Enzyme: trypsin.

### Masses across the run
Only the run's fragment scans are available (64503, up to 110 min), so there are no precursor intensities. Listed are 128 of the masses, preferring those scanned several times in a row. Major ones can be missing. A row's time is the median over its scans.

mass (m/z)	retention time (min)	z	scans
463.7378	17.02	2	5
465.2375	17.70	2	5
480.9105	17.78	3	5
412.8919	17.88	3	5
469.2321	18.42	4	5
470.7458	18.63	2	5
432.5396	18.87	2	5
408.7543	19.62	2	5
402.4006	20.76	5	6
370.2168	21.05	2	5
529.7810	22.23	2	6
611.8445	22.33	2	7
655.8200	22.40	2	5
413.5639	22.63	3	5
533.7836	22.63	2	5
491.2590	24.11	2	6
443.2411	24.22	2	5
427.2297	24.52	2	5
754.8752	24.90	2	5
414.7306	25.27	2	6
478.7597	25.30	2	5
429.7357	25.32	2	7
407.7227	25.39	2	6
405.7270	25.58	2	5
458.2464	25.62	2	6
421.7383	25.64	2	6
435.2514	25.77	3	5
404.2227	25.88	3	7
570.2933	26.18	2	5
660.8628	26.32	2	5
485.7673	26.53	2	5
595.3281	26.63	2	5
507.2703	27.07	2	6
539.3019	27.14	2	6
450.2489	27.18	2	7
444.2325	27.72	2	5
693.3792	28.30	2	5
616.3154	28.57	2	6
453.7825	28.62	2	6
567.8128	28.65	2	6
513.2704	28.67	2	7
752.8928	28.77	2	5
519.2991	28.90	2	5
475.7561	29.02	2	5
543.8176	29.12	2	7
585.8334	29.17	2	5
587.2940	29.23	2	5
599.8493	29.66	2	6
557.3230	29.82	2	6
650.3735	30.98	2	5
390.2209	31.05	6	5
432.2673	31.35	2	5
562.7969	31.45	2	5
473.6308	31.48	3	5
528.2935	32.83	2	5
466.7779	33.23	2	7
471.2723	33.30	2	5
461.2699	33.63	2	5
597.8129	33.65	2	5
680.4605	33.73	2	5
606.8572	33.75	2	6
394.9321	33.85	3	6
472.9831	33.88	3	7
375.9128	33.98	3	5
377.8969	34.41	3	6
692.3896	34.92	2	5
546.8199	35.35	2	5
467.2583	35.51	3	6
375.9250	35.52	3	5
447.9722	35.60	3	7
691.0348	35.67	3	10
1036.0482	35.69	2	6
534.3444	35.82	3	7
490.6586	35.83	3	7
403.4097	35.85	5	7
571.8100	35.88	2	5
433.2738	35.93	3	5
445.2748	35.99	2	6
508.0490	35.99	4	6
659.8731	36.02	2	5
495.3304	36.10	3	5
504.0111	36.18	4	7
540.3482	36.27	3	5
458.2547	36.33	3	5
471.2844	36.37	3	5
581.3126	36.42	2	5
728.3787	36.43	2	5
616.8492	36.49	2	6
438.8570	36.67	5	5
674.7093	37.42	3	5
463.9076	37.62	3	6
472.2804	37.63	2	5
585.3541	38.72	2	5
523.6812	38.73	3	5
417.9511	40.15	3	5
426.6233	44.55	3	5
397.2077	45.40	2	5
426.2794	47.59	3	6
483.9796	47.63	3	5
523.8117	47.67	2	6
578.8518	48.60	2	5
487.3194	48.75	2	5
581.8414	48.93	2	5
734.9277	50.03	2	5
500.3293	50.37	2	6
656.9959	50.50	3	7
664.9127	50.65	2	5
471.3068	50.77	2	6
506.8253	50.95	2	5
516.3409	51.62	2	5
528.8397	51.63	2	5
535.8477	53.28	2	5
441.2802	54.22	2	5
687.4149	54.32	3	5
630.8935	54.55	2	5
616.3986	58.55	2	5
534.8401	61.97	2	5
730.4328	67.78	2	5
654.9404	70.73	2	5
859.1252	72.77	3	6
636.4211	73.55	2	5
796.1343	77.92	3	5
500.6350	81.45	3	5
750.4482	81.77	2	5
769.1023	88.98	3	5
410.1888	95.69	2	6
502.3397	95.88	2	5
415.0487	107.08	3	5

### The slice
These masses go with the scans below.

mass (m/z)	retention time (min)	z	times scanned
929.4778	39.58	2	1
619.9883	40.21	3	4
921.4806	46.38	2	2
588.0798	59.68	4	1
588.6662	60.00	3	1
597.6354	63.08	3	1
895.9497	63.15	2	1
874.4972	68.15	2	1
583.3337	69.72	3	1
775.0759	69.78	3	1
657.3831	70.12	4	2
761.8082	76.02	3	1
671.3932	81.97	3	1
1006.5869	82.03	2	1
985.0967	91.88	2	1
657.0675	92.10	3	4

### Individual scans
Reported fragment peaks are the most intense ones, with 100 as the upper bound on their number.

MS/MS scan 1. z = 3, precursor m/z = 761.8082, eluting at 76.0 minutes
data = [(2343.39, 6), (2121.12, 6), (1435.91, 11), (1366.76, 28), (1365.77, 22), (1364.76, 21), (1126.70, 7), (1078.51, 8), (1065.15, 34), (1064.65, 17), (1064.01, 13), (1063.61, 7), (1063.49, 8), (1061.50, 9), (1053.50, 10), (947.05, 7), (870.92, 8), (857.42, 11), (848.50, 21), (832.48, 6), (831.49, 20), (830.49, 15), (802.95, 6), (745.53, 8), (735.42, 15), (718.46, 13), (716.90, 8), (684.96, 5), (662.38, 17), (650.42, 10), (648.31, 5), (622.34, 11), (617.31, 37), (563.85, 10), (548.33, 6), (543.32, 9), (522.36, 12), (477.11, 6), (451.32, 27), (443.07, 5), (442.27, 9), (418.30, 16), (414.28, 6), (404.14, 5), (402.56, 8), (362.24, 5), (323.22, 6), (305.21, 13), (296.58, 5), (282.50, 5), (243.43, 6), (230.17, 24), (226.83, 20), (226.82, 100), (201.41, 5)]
Ion assignments: 451.32 is y1 | 522.36 is y2 | 1126.70 is y5 | 563.85 is y5^2+ | 1435.91 is y8 | 718.46 is y8^2+ | 622.34 is b3 | 735.42 is b4 | 848.50 is b5 | 830.49 is b5-H2O | 305.21 is tag ion
Match: (+304.21)-SETLLPLVGDK(+304.21)AK(+304.21) (0.99)

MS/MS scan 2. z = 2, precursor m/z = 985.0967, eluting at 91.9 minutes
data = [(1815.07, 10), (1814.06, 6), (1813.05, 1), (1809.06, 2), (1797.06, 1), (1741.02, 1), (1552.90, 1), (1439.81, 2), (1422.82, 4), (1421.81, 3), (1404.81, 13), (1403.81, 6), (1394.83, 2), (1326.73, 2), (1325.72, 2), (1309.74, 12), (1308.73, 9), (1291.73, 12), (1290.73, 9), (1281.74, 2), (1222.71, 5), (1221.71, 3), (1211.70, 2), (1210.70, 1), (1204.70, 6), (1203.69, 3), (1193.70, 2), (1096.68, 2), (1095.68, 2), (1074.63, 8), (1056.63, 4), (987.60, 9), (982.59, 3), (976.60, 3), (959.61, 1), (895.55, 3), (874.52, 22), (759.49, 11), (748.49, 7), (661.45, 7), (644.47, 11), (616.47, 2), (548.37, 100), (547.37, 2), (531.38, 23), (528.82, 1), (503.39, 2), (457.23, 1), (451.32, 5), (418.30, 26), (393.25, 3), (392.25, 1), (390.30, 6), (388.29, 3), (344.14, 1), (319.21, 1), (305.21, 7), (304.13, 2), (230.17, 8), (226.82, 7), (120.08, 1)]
Ion assignments: 451.32 is y1 | 548.37 is y2 | 661.45 is y3 | 748.49 is y4 | 895.55 is y5 | 982.59 is y6 | 1095.68 is y7 | 1210.70 is y8 | 1325.72 is y9 | 418.30 is b1 | 531.38 is b2 | 644.47 is b3 | 759.49 is b4 | 874.52 is b5 | 987.60 is b6 | 1074.63 is b7 | 1221.71 is b8 | 1308.73 is b9 | 1421.81 is b10 | 1056.63 is b7-H2O | 1203.69 is b8-H2O | 1290.73 is b9-H2O | 1403.81 is b10-H2O | 390.30 is a1 | 503.39 is a2 | 616.47 is a3 | 959.61 is a6 | 1193.70 is a8 | 344.14 is internal-IDD | 457.23 is internal-LIDD | 120.08 is Imm-F | 305.21 is tag ion | 1096.68 is y7 iso1 | 1211.70 is y8 iso1 | 1222.71 is b8 iso1 | 1291.73 is b9-H2O iso1 | 1309.74 is b9 iso1 | 1326.73 is y9 iso1 | 1422.82 is b10 iso1
Match: (+304.21)-LLIDDLSFSIPK(+304.21) (0.99)

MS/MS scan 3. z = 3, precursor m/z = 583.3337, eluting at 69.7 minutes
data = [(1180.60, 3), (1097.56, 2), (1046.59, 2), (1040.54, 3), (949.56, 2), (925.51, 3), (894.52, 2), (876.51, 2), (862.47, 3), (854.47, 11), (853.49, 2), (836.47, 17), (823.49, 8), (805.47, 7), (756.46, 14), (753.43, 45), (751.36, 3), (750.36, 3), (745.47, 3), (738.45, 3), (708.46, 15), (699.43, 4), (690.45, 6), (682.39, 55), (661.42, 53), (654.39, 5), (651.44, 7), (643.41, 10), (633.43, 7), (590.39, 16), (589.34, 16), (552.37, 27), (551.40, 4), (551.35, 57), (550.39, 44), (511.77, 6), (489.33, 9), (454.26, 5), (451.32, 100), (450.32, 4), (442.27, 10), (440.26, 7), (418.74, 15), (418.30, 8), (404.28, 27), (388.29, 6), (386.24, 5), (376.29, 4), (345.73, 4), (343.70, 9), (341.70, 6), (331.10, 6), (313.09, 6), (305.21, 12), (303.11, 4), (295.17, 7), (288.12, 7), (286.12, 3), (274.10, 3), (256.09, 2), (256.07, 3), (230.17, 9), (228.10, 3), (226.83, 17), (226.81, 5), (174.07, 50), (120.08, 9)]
Ion assignments: 451.32 is y1 | 550.39 is y2 | 651.44 is y3 | 708.46 is y4 | 823.49 is y5 | 894.52 is y6 | 404.28 is b1 | 551.35 is b2 | 682.39 is b3 | 753.43 is b4 | 854.47 is b5 | 925.51 is b6 | 1040.54 is b7 | 1097.56 is b8 | 633.43 is y3-H2O | 690.45 is y4-H2O | 345.73 is y4-H2O^2+ | 805.47 is y5-H2O | 876.51 is y6-H2O | 836.47 is b5-H2O | 1180.60 is b9-H2O | 376.29 is a1 | 654.39 is a3 | 256.09 is internal-N(+0.98)GT-H2O | 274.10 is internal-N(+0.98)GT | 288.12 is internal-TAN(+0.98) | 120.08 is Imm-F | 305.21 is tag ion
Match: (+304.21)-VFMATAN(+0.98)GTVK(+304.21) (0.99)

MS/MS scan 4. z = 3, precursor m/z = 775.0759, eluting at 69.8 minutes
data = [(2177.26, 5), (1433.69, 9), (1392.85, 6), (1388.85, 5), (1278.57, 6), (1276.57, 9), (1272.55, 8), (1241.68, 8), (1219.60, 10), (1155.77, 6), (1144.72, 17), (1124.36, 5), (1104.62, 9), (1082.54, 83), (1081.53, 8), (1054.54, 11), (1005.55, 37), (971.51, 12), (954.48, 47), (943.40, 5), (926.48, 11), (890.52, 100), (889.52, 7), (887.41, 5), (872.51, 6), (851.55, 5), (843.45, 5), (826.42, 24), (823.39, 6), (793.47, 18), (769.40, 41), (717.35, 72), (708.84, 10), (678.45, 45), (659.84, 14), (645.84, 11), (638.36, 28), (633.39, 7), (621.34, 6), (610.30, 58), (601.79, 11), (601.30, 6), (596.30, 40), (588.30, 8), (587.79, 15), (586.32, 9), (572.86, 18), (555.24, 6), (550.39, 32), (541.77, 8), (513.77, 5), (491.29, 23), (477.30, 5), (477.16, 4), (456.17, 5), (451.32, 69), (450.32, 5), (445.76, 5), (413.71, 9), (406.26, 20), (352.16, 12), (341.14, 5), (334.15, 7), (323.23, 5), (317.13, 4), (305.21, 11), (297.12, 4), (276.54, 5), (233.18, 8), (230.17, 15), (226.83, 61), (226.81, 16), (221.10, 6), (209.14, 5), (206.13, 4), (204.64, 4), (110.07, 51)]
Ion assignments: 451.32 is y1 | 550.39 is y2 | 678.45 is y4 | 793.47 is y5 | 890.52 is y6 | 445.76 is y6^2+ | 1005.55 is y7 | 1104.62 is y8 | 1241.68 is y9 | 621.34 is y9^2+ | 491.29 is b1 | 638.36 is b2 | 769.40 is b3 | 826.42 is b4 | 954.48 is b5 | 1082.54 is b6 | 1219.60 is b7 | 610.30 is b7^2+ | 659.84 is b8^2+ | 1433.69 is b9 | 717.35 is b9^2+ | 823.39 is b11^2+ | 887.41 is b13^2+ | 872.51 is y6-H2O | 601.30 is b7-H2O^2+ | 601.79 is b7-NH3^2+ | 708.84 is b9-NH3^2+ | 926.48 is a5 | 1054.54 is a6 | 317.13 is internal-MGQ | 341.14 is internal-PDGA | 352.16 is internal-HVD | 110.07 is Imm-H | 305.21 is tag ion
Match: (+304.21)-WFMGQQHVDPDGAVK(+304.21) (0.99)

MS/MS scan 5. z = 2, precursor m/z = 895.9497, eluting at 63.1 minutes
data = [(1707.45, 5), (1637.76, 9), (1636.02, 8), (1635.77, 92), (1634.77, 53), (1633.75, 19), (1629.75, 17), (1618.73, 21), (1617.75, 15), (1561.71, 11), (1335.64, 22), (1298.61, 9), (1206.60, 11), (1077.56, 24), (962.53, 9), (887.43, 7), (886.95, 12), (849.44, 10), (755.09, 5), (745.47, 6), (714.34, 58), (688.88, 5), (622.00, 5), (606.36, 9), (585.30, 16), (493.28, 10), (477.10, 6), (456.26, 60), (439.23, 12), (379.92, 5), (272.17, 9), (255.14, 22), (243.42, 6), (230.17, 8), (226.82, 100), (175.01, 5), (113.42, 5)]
Ion assignments: 272.17 is y2 | 456.26 is y4 | 585.30 is y5 | 714.34 is y6 | 1298.61 is y11 | 493.28 is b2 | 606.36 is b3 | 849.44 is b5 | 962.53 is b6 | 1077.56 is b7 | 1206.60 is b8 | 1335.64 is b9 | 255.14 is y2-NH3 | 439.23 is y4-NH3 | 886.95 is p-H2O^2+ | 887.43 is p-NH3^2+
Match: (+304.21)-GMLNELDEEPSPR (0.99)

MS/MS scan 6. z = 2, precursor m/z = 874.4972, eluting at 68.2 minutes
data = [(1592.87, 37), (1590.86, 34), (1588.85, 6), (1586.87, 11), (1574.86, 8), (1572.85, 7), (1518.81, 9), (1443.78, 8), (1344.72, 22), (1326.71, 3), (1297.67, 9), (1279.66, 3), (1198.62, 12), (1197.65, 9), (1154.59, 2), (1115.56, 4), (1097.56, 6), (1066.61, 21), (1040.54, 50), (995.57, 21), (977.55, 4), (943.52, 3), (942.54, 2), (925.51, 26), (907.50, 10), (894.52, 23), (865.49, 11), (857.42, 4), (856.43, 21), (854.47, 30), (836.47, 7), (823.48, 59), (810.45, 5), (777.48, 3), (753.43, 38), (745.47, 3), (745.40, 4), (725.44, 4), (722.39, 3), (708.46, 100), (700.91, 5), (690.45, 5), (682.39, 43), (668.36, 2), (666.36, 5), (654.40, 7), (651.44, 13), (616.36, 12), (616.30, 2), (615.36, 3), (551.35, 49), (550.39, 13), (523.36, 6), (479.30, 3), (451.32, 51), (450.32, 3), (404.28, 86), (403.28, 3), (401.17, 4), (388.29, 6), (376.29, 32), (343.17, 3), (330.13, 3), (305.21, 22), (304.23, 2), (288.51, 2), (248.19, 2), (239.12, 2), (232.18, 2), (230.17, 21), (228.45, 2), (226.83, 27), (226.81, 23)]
The same neutral mass as scan 3, at another charge, but 2 min earlier. The peaks in common include that scan's b7, b8, y1, y2, y3, y4, y5 and y6.
Ion assignments: 451.32 is y1 | 550.39 is y2 | 651.44 is y3 | 708.46 is y4 | 823.48 is y5 | 894.52 is y6 | 995.57 is y7 | 1066.61 is y8 | 1197.65 is y9 | 1344.72 is y10 | 404.28 is b1 | 551.35 is b2 | 682.39 is b3 | 753.43 is b4 | 854.47 is b5 | 925.51 is b6 | 1040.54 is b7 | 1097.56 is b8 | 1198.62 is b9 | 1297.67 is b10 | 690.45 is y4-H2O | 977.55 is y7-H2O | 1326.71 is y10-H2O | 836.47 is b5-H2O | 907.50 is b6-H2O | 1279.66 is b10-H2O | 376.29 is a1 | 523.36 is a2 | 654.40 is a3 | 725.44 is a4 | 865.49 is p-H2O^2+ | 305.21 is tag ion
Match: (+304.21)-VFMATAN(+0.98)GTVK(+304.21) (0.99)

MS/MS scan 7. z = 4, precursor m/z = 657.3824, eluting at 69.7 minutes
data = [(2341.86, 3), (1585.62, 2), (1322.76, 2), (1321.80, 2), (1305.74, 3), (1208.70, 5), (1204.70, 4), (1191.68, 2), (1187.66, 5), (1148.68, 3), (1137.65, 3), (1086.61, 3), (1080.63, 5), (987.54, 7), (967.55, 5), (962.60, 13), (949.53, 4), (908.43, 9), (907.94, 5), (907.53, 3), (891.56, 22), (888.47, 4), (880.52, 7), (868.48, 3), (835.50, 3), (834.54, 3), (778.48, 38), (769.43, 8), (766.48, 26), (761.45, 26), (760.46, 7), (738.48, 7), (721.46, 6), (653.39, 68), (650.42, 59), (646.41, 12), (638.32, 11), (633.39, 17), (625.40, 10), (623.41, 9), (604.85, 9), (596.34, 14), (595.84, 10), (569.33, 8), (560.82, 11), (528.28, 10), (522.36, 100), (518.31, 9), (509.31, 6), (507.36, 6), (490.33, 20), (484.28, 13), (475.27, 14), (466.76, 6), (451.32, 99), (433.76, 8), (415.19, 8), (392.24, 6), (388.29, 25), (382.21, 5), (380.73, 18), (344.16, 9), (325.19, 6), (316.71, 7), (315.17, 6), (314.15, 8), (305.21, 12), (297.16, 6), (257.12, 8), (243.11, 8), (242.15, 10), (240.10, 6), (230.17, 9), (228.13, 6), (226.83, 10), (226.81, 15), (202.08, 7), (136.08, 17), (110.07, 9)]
Ion assignments: 451.32 is y1 | 522.36 is y2 | 650.42 is y3 | 778.48 is y4 | 891.56 is y5 | 962.60 is y6 | 1204.70 is y9 | 1305.74 is y10 | 490.33 is b2 | 653.39 is b3 | 766.48 is b4 | 880.52 is b5 | 967.55 is b6 | 484.28 is b6^2+ | 1080.63 is b7 | 1137.65 is b8 | 569.33 is b8^2+ | 1208.70 is b9 | 604.85 is b9^2+ | 868.48 is b15^2+ | 633.39 is y3-NH3 | 760.46 is y4-H2O | 761.45 is y4-NH3 | 949.53 is b6-H2O | 475.27 is b6-H2O^2+ | 560.82 is b8-NH3^2+ | 1191.68 is b9-NH3 | 595.84 is b9-H2O^2+ | 596.34 is b9-NH3^2+ | 625.40 is a3 | 738.48 is a4 | 202.08 is internal-NS | 228.13 is internal-IN | 242.15 is internal-LQ | 243.11 is internal-GGQ | 257.12 is internal-QQ | 297.16 is internal-INS-H2O | 314.15 is internal-GGQA | 315.17 is internal-INS | 344.16 is internal-TGGQ | 136.08 is Imm-Y | 305.21 is tag ion
Match: K(+304.21)GYINSLGALTGGQALQQAK(+304.21) (0.95)

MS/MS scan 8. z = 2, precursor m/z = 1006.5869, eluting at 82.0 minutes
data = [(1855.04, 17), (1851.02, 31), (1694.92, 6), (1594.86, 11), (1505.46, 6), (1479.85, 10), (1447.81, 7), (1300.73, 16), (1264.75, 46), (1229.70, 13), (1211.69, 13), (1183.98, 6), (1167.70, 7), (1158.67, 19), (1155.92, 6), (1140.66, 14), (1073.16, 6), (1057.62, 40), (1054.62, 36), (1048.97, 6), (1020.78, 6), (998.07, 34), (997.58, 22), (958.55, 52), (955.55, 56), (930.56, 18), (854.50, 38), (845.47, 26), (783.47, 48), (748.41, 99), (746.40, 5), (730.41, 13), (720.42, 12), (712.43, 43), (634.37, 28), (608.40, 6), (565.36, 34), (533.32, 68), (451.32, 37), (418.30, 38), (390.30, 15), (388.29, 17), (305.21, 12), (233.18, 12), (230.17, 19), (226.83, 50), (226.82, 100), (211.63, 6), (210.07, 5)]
Ion assignments: 451.32 is y1 | 565.36 is y2 | 712.43 is y3 | 783.47 is y4 | 854.50 is y5 | 955.55 is y6 | 1054.62 is y7 | 1167.70 is y8 | 1264.75 is y9 | 1479.85 is y11 | 1594.86 is y12 | 418.30 is b1 | 533.32 is b2 | 634.37 is b3 | 748.41 is b4 | 845.47 is b5 | 958.55 is b6 | 1057.62 is b7 | 1158.67 is b8 | 1229.70 is b9 | 1300.73 is b10 | 1447.81 is b11 | 730.41 is b4-H2O | 1140.66 is b8-H2O | 1211.69 is b9-H2O | 390.30 is a1 | 720.42 is a4 | 930.56 is a6 | 997.58 is p-H2O^2+ | 998.07 is p-NH3^2+ | 305.21 is tag ion
Match: (+304.21)-IDTNPIVTAAFNK(+304.21) (0.99)

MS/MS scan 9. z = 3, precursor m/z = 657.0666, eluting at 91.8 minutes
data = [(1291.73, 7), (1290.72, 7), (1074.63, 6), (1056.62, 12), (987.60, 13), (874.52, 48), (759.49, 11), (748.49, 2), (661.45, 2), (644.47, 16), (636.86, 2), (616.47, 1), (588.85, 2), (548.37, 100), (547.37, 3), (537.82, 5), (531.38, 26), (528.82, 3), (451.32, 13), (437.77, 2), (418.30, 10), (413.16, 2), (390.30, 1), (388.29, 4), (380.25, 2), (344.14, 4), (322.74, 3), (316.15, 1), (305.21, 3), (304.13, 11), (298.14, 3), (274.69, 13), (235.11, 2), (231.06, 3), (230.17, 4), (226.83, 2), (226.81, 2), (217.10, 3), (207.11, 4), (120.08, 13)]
The same neutral mass as scan 2, at another charge and at about the same time. Shared peaks include scan 2's b4, b5, b6, b7, y1, y2, y3 and y4.
Ion assignments: 451.32 is y1 | 548.37 is y2 | 274.69 is y2^2+ | 661.45 is y3 | 748.49 is y4 | 418.30 is b1 | 531.38 is b2 | 644.47 is b3 | 759.49 is b4 | 874.52 is b5 | 987.60 is b6 | 1074.63 is b7 | 1056.62 is b7-H2O | 1290.72 is b9-H2O | 390.30 is a1 | 616.47 is a3 | 207.11 is internal-SF-CO | 217.10 is internal-SF-H2O | 231.06 is internal-DD | 235.11 is internal-SF | 298.14 is internal-DLS-H2O | 316.15 is internal-DLS | 344.14 is internal-IDD | 120.08 is Imm-F | 305.21 is tag ion | 1291.73 is b9-H2O iso1
Match: (+304.21)-LLIDDLSFSIPK(+304.21) (0.99)

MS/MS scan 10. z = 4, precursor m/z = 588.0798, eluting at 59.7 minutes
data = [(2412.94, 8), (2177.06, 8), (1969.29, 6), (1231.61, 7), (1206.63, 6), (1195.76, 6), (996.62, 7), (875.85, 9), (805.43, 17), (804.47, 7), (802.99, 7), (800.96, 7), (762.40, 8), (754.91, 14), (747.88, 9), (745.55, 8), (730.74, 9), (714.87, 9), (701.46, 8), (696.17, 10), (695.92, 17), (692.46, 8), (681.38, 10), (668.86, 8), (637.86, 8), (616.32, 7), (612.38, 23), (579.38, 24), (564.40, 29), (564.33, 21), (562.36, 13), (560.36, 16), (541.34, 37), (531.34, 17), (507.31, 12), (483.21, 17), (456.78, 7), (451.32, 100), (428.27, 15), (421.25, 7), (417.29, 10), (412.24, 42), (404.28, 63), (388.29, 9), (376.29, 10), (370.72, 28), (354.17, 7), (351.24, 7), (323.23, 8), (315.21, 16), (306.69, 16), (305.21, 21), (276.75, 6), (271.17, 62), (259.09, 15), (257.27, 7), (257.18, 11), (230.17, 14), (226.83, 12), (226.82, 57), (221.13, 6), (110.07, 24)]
Ion assignments: 451.32 is y1 | 564.40 is y2 | 701.46 is y3 | 351.24 is y3^2+ | 428.27 is y5^2+ | 456.78 is y6^2+ | 507.31 is y7^2+ | 564.33 is y8^2+ | 637.86 is y9^2+ | 681.38 is y10^2+ | 754.91 is y11^2+ | 805.43 is y12^2+ | 404.28 is b1 | 541.34 is b2 | 271.17 is b2^2+ | 612.38 is b3 | 306.69 is b3^2+ | 370.72 is b4^2+ | 421.25 is b5^2+ | 412.24 is b5-H2O^2+ | 376.29 is a1 | 110.07 is Imm-H | 305.21 is tag ion
Match: (+304.21)-VHAQTFSFNTGGPHIK(+304.21) (0.99)

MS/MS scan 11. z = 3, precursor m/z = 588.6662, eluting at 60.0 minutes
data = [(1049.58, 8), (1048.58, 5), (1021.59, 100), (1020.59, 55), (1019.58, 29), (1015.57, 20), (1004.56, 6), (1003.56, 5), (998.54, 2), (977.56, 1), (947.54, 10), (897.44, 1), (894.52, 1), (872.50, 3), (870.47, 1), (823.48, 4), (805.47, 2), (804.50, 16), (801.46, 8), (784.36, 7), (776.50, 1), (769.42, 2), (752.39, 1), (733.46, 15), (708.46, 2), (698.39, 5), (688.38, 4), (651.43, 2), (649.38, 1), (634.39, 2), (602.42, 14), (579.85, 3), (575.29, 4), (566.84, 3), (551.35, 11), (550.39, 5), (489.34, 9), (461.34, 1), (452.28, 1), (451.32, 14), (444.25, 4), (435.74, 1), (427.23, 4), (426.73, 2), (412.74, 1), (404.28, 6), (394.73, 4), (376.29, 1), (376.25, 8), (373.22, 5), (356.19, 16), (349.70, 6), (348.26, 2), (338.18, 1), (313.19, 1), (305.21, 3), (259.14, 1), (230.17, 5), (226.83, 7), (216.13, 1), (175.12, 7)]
Compared with scan 6, this peptide measures about 16.00 Da heavier. Shared peaks include scan 6's b1, b2, y1, y2, y3, y4, y5 and y6. Shifted by that mass: scan 6's b3 to 698.39, b4 to 769.42, b5 to 870.47.
Ion assignments: 451.32 is y1 | 550.39 is y2 | 651.43 is y3 | 708.46 is y4 | 823.48 is y5 | 894.52 is y6 | 404.28 is b1 | 551.35 is b2 | 698.39 is b3 | 769.42 is b4 | 870.47 is b5 | 805.47 is y5-H2O | 977.56 is y7-H2O | 1049.58 is y8-NH3 | 634.39 is b3-CH4SO | 376.29 is a1 | 305.21 is tag ion
Match: (+304.21)-VFM(+15.99)ATAN(+0.98)GTVK(+304.21) (0.90)

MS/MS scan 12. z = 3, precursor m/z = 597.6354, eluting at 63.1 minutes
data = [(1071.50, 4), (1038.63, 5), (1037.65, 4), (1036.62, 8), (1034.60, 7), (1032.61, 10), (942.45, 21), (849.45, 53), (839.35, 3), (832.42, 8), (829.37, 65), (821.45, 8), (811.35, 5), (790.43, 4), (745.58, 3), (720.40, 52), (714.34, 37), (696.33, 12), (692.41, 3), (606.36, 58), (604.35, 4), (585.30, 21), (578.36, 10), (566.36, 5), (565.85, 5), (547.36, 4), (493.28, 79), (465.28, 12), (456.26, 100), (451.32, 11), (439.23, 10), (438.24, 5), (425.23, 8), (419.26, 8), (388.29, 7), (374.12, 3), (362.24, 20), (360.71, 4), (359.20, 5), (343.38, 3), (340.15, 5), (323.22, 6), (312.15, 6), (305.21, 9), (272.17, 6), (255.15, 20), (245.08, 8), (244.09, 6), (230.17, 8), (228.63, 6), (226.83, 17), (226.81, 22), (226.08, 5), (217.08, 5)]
The same neutral mass as scan 5, at another charge and at about the same time. Shared peaks include that scan's b2, b3, b5, y2, y4, y5 and y6.
Ion assignments: 272.17 is y2 | 359.20 is y3 | 456.26 is y4 | 228.63 is y4^2+ | 585.30 is y5 | 714.34 is y6 | 829.37 is y7 | 942.45 is y8 | 1071.50 is y9 | 362.24 is b1 | 493.28 is b2 | 606.36 is b3 | 720.40 is b4 | 849.45 is b5 | 255.15 is y2-NH3 | 438.24 is y4-H2O | 439.23 is y4-NH3 | 696.33 is y6-H2O | 811.35 is y7-H2O | 832.42 is b5-NH3 | 465.28 is a2 | 578.36 is a3 | 692.41 is a4 | 821.45 is a5 | 217.08 is internal-DE-CO | 226.08 is internal-NE-H2O | 244.09 is internal-NE | 245.08 is internal-DE | 374.12 is internal-DEE | 305.21 is tag ion
Match: (+304.21)-GMLNELDEEPSPR (0.99)

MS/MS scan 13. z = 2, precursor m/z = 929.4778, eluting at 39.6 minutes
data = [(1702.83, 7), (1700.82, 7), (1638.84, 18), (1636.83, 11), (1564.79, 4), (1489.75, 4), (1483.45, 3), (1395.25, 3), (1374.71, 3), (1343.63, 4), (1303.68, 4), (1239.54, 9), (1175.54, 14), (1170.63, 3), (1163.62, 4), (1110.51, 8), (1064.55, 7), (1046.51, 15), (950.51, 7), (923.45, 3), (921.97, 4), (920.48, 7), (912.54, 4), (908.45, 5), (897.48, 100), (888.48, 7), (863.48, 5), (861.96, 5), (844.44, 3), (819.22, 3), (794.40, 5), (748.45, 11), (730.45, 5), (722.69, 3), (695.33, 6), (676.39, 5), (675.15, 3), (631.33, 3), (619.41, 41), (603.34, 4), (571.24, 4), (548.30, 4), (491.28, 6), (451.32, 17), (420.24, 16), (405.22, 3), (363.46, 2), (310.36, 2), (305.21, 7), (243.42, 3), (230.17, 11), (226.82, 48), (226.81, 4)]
Ion assignments: 451.32 is y1 | 619.41 is y3 | 748.45 is y4 | 863.48 is y5 | 950.51 is y6 | 1064.55 is y7 | 1163.62 is y8 | 420.24 is b1 | 491.28 is b2 | 548.30 is b3 | 695.33 is b4 | 794.40 is b5 | 908.45 is b6 | 1110.51 is b8 | 1239.54 is b9 | 1303.68 is y10-CH4SO | 631.33 is b4-CH4SO | 844.44 is b6-CH4SO | 1046.51 is b8-CH4SO | 1175.54 is b9-CH4SO | 897.48 is p-CH4SO^2+ | 920.48 is p-H2O^2+ | 305.21 is tag ion
Match: (+304.21)-DAGM(+15.99)VNSDEPAK(+304.21) (0.99)

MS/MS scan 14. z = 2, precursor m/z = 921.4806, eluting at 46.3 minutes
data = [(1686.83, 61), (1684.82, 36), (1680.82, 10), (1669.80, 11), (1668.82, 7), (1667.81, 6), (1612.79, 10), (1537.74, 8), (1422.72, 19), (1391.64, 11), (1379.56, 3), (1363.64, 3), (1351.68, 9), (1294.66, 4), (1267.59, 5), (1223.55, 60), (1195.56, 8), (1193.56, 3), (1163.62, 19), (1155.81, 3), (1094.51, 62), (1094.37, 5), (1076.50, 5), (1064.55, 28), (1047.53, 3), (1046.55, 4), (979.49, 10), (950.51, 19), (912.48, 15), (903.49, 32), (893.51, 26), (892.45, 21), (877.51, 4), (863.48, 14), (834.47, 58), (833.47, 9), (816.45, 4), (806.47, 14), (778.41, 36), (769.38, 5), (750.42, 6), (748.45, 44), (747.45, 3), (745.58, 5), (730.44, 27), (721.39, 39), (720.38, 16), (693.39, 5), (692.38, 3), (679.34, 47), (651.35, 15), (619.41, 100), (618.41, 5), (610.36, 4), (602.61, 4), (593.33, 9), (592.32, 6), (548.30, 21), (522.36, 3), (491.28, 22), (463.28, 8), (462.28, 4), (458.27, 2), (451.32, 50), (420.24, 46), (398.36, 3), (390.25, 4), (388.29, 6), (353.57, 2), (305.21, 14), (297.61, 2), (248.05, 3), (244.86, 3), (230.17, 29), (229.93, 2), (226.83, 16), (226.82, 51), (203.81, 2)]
Relative to scan 13, the neutral mass is about 15.99 Da lighter. The peaks in common include scan 13's b3, y1, y3, y4, y5, y6, y7 and y8. Shifted by that mass: that scan's b4 to 679.34, b5 to 778.41, b6 to 892.45, b8 to 1094.51, b9 to 1223.55.
Ion assignments: 451.32 is y1 | 522.36 is y2 | 619.41 is y3 | 748.45 is y4 | 863.48 is y5 | 950.51 is y6 | 1064.55 is y7 | 1163.62 is y8 | 1294.66 is y9 | 1351.68 is y10 | 1422.72 is y11 | 420.24 is b1 | 491.28 is b2 | 548.30 is b3 | 679.34 is b4 | 778.41 is b5 | 892.45 is b6 | 979.49 is b7 | 1094.51 is b8 | 1223.55 is b9 | 1391.64 is b11 | 730.44 is y4-H2O | 1046.55 is y7-H2O | 1047.53 is y7-NH3 | 1076.50 is b8-H2O | 463.28 is a2 | 651.35 is a4 | 750.42 is a5 | 1195.56 is a9 | 1363.64 is a11 | 912.48 is p-H2O^2+ | 305.21 is tag ion
Match: (+304.21)-DAGMVNSDEPAK(+304.21) (0.99)

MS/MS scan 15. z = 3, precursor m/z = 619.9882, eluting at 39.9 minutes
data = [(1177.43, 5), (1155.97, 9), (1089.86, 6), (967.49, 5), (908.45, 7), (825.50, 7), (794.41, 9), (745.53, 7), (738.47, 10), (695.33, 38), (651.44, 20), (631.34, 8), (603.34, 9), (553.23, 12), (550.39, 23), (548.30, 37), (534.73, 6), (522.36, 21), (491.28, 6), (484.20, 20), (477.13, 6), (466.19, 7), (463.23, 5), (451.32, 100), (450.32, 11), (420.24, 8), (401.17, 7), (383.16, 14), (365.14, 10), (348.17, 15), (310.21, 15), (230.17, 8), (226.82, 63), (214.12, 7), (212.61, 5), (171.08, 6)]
The same neutral mass as scan 13, in a different charge state and at about the same time. Shared peaks include scan 13's b1, b2, b3, b4, b5, b6 and y1.
Ion assignments: 451.32 is y1 | 522.36 is y2 | 310.21 is y3^2+ | 420.24 is b1 | 491.28 is b2 | 548.30 is b3 | 695.33 is b4 | 794.41 is b5 | 908.45 is b6 | 631.34 is b4-CH4SO | 214.12 is internal-VN
Match: (+304.21)-DAGM(+15.99)VNSDEPAK(+304.21) (0.99)

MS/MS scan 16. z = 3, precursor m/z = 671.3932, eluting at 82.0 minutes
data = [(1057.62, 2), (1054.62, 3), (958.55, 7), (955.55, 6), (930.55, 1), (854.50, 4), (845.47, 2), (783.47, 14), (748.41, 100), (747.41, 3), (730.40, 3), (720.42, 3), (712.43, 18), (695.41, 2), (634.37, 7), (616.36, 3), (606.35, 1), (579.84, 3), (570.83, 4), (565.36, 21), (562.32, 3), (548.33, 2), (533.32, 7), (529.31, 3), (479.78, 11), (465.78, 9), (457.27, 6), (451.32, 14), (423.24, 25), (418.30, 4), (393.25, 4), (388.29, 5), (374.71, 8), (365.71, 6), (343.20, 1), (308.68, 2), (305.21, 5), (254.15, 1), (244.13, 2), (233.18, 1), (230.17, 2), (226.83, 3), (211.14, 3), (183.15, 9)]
The same neutral mass as scan 8, in a different charge state and at about the same time. Recurring here: scan 8's b7, y1, y2, y3, y4, y5, y6 and y7.
Ion assignments: 451.32 is y1 | 565.36 is y2 | 712.43 is y3 | 783.47 is y4 | 854.50 is y5 | 955.55 is y6 | 1054.62 is y7 | 418.30 is b1 | 533.32 is b2 | 634.37 is b3 | 748.41 is b4 | 845.47 is b5 | 958.55 is b6 | 1057.62 is b7 | 548.33 is y2-NH3 | 695.41 is y3-NH3 | 616.36 is b3-H2O | 730.40 is b4-H2O | 720.42 is a4 | 930.55 is a6 | 183.15 is internal-PI-CO | 211.14 is internal-PI | 244.13 is internal-TAA | 343.20 is internal-VTAA | 305.21 is tag ion
Match: (+304.21)-IDTNPIVTAAFNK(+304.21) (0.99)

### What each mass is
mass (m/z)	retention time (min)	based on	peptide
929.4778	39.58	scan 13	(+304.21)-DAGM(+15.99)VNSDEPAK(+304.21)
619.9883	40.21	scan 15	(+304.21)-DAGM(+15.99)VNSDEPAK(+304.21)
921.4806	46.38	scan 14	(+304.21)-DAGMVNSDEPAK(+304.21)
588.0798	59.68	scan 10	(+304.21)-VHAQTFSFNTGGPHIK(+304.21)
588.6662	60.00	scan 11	(+304.21)-VFM(+15.99)ATAN(+0.98)GTVK(+304.21)
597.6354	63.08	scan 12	(+304.21)-GMLNELDEEPSPR
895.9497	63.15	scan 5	(+304.21)-GMLNELDEEPSPR
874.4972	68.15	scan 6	(+304.21)-VFMATAN(+0.98)GTVK(+304.21)
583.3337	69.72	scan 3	(+304.21)-VFMATAN(+0.98)GTVK(+304.21)
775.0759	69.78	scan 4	(+304.21)-WFMGQQHVDPDGAVK(+304.21)
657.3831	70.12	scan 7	K(+304.21)GYINSLGALTGGQALQQAK(+304.21)
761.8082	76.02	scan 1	(+304.21)-SETLLPLVGDK(+304.21)AK(+304.21)
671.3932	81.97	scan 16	(+304.21)-IDTNPIVTAAFNK(+304.21)
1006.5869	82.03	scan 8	(+304.21)-IDTNPIVTAAFNK(+304.21)
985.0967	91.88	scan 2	(+304.21)-LLIDDLSFSIPK(+304.21)
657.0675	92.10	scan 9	(+304.21)-LLIDDLSFSIPK(+304.21)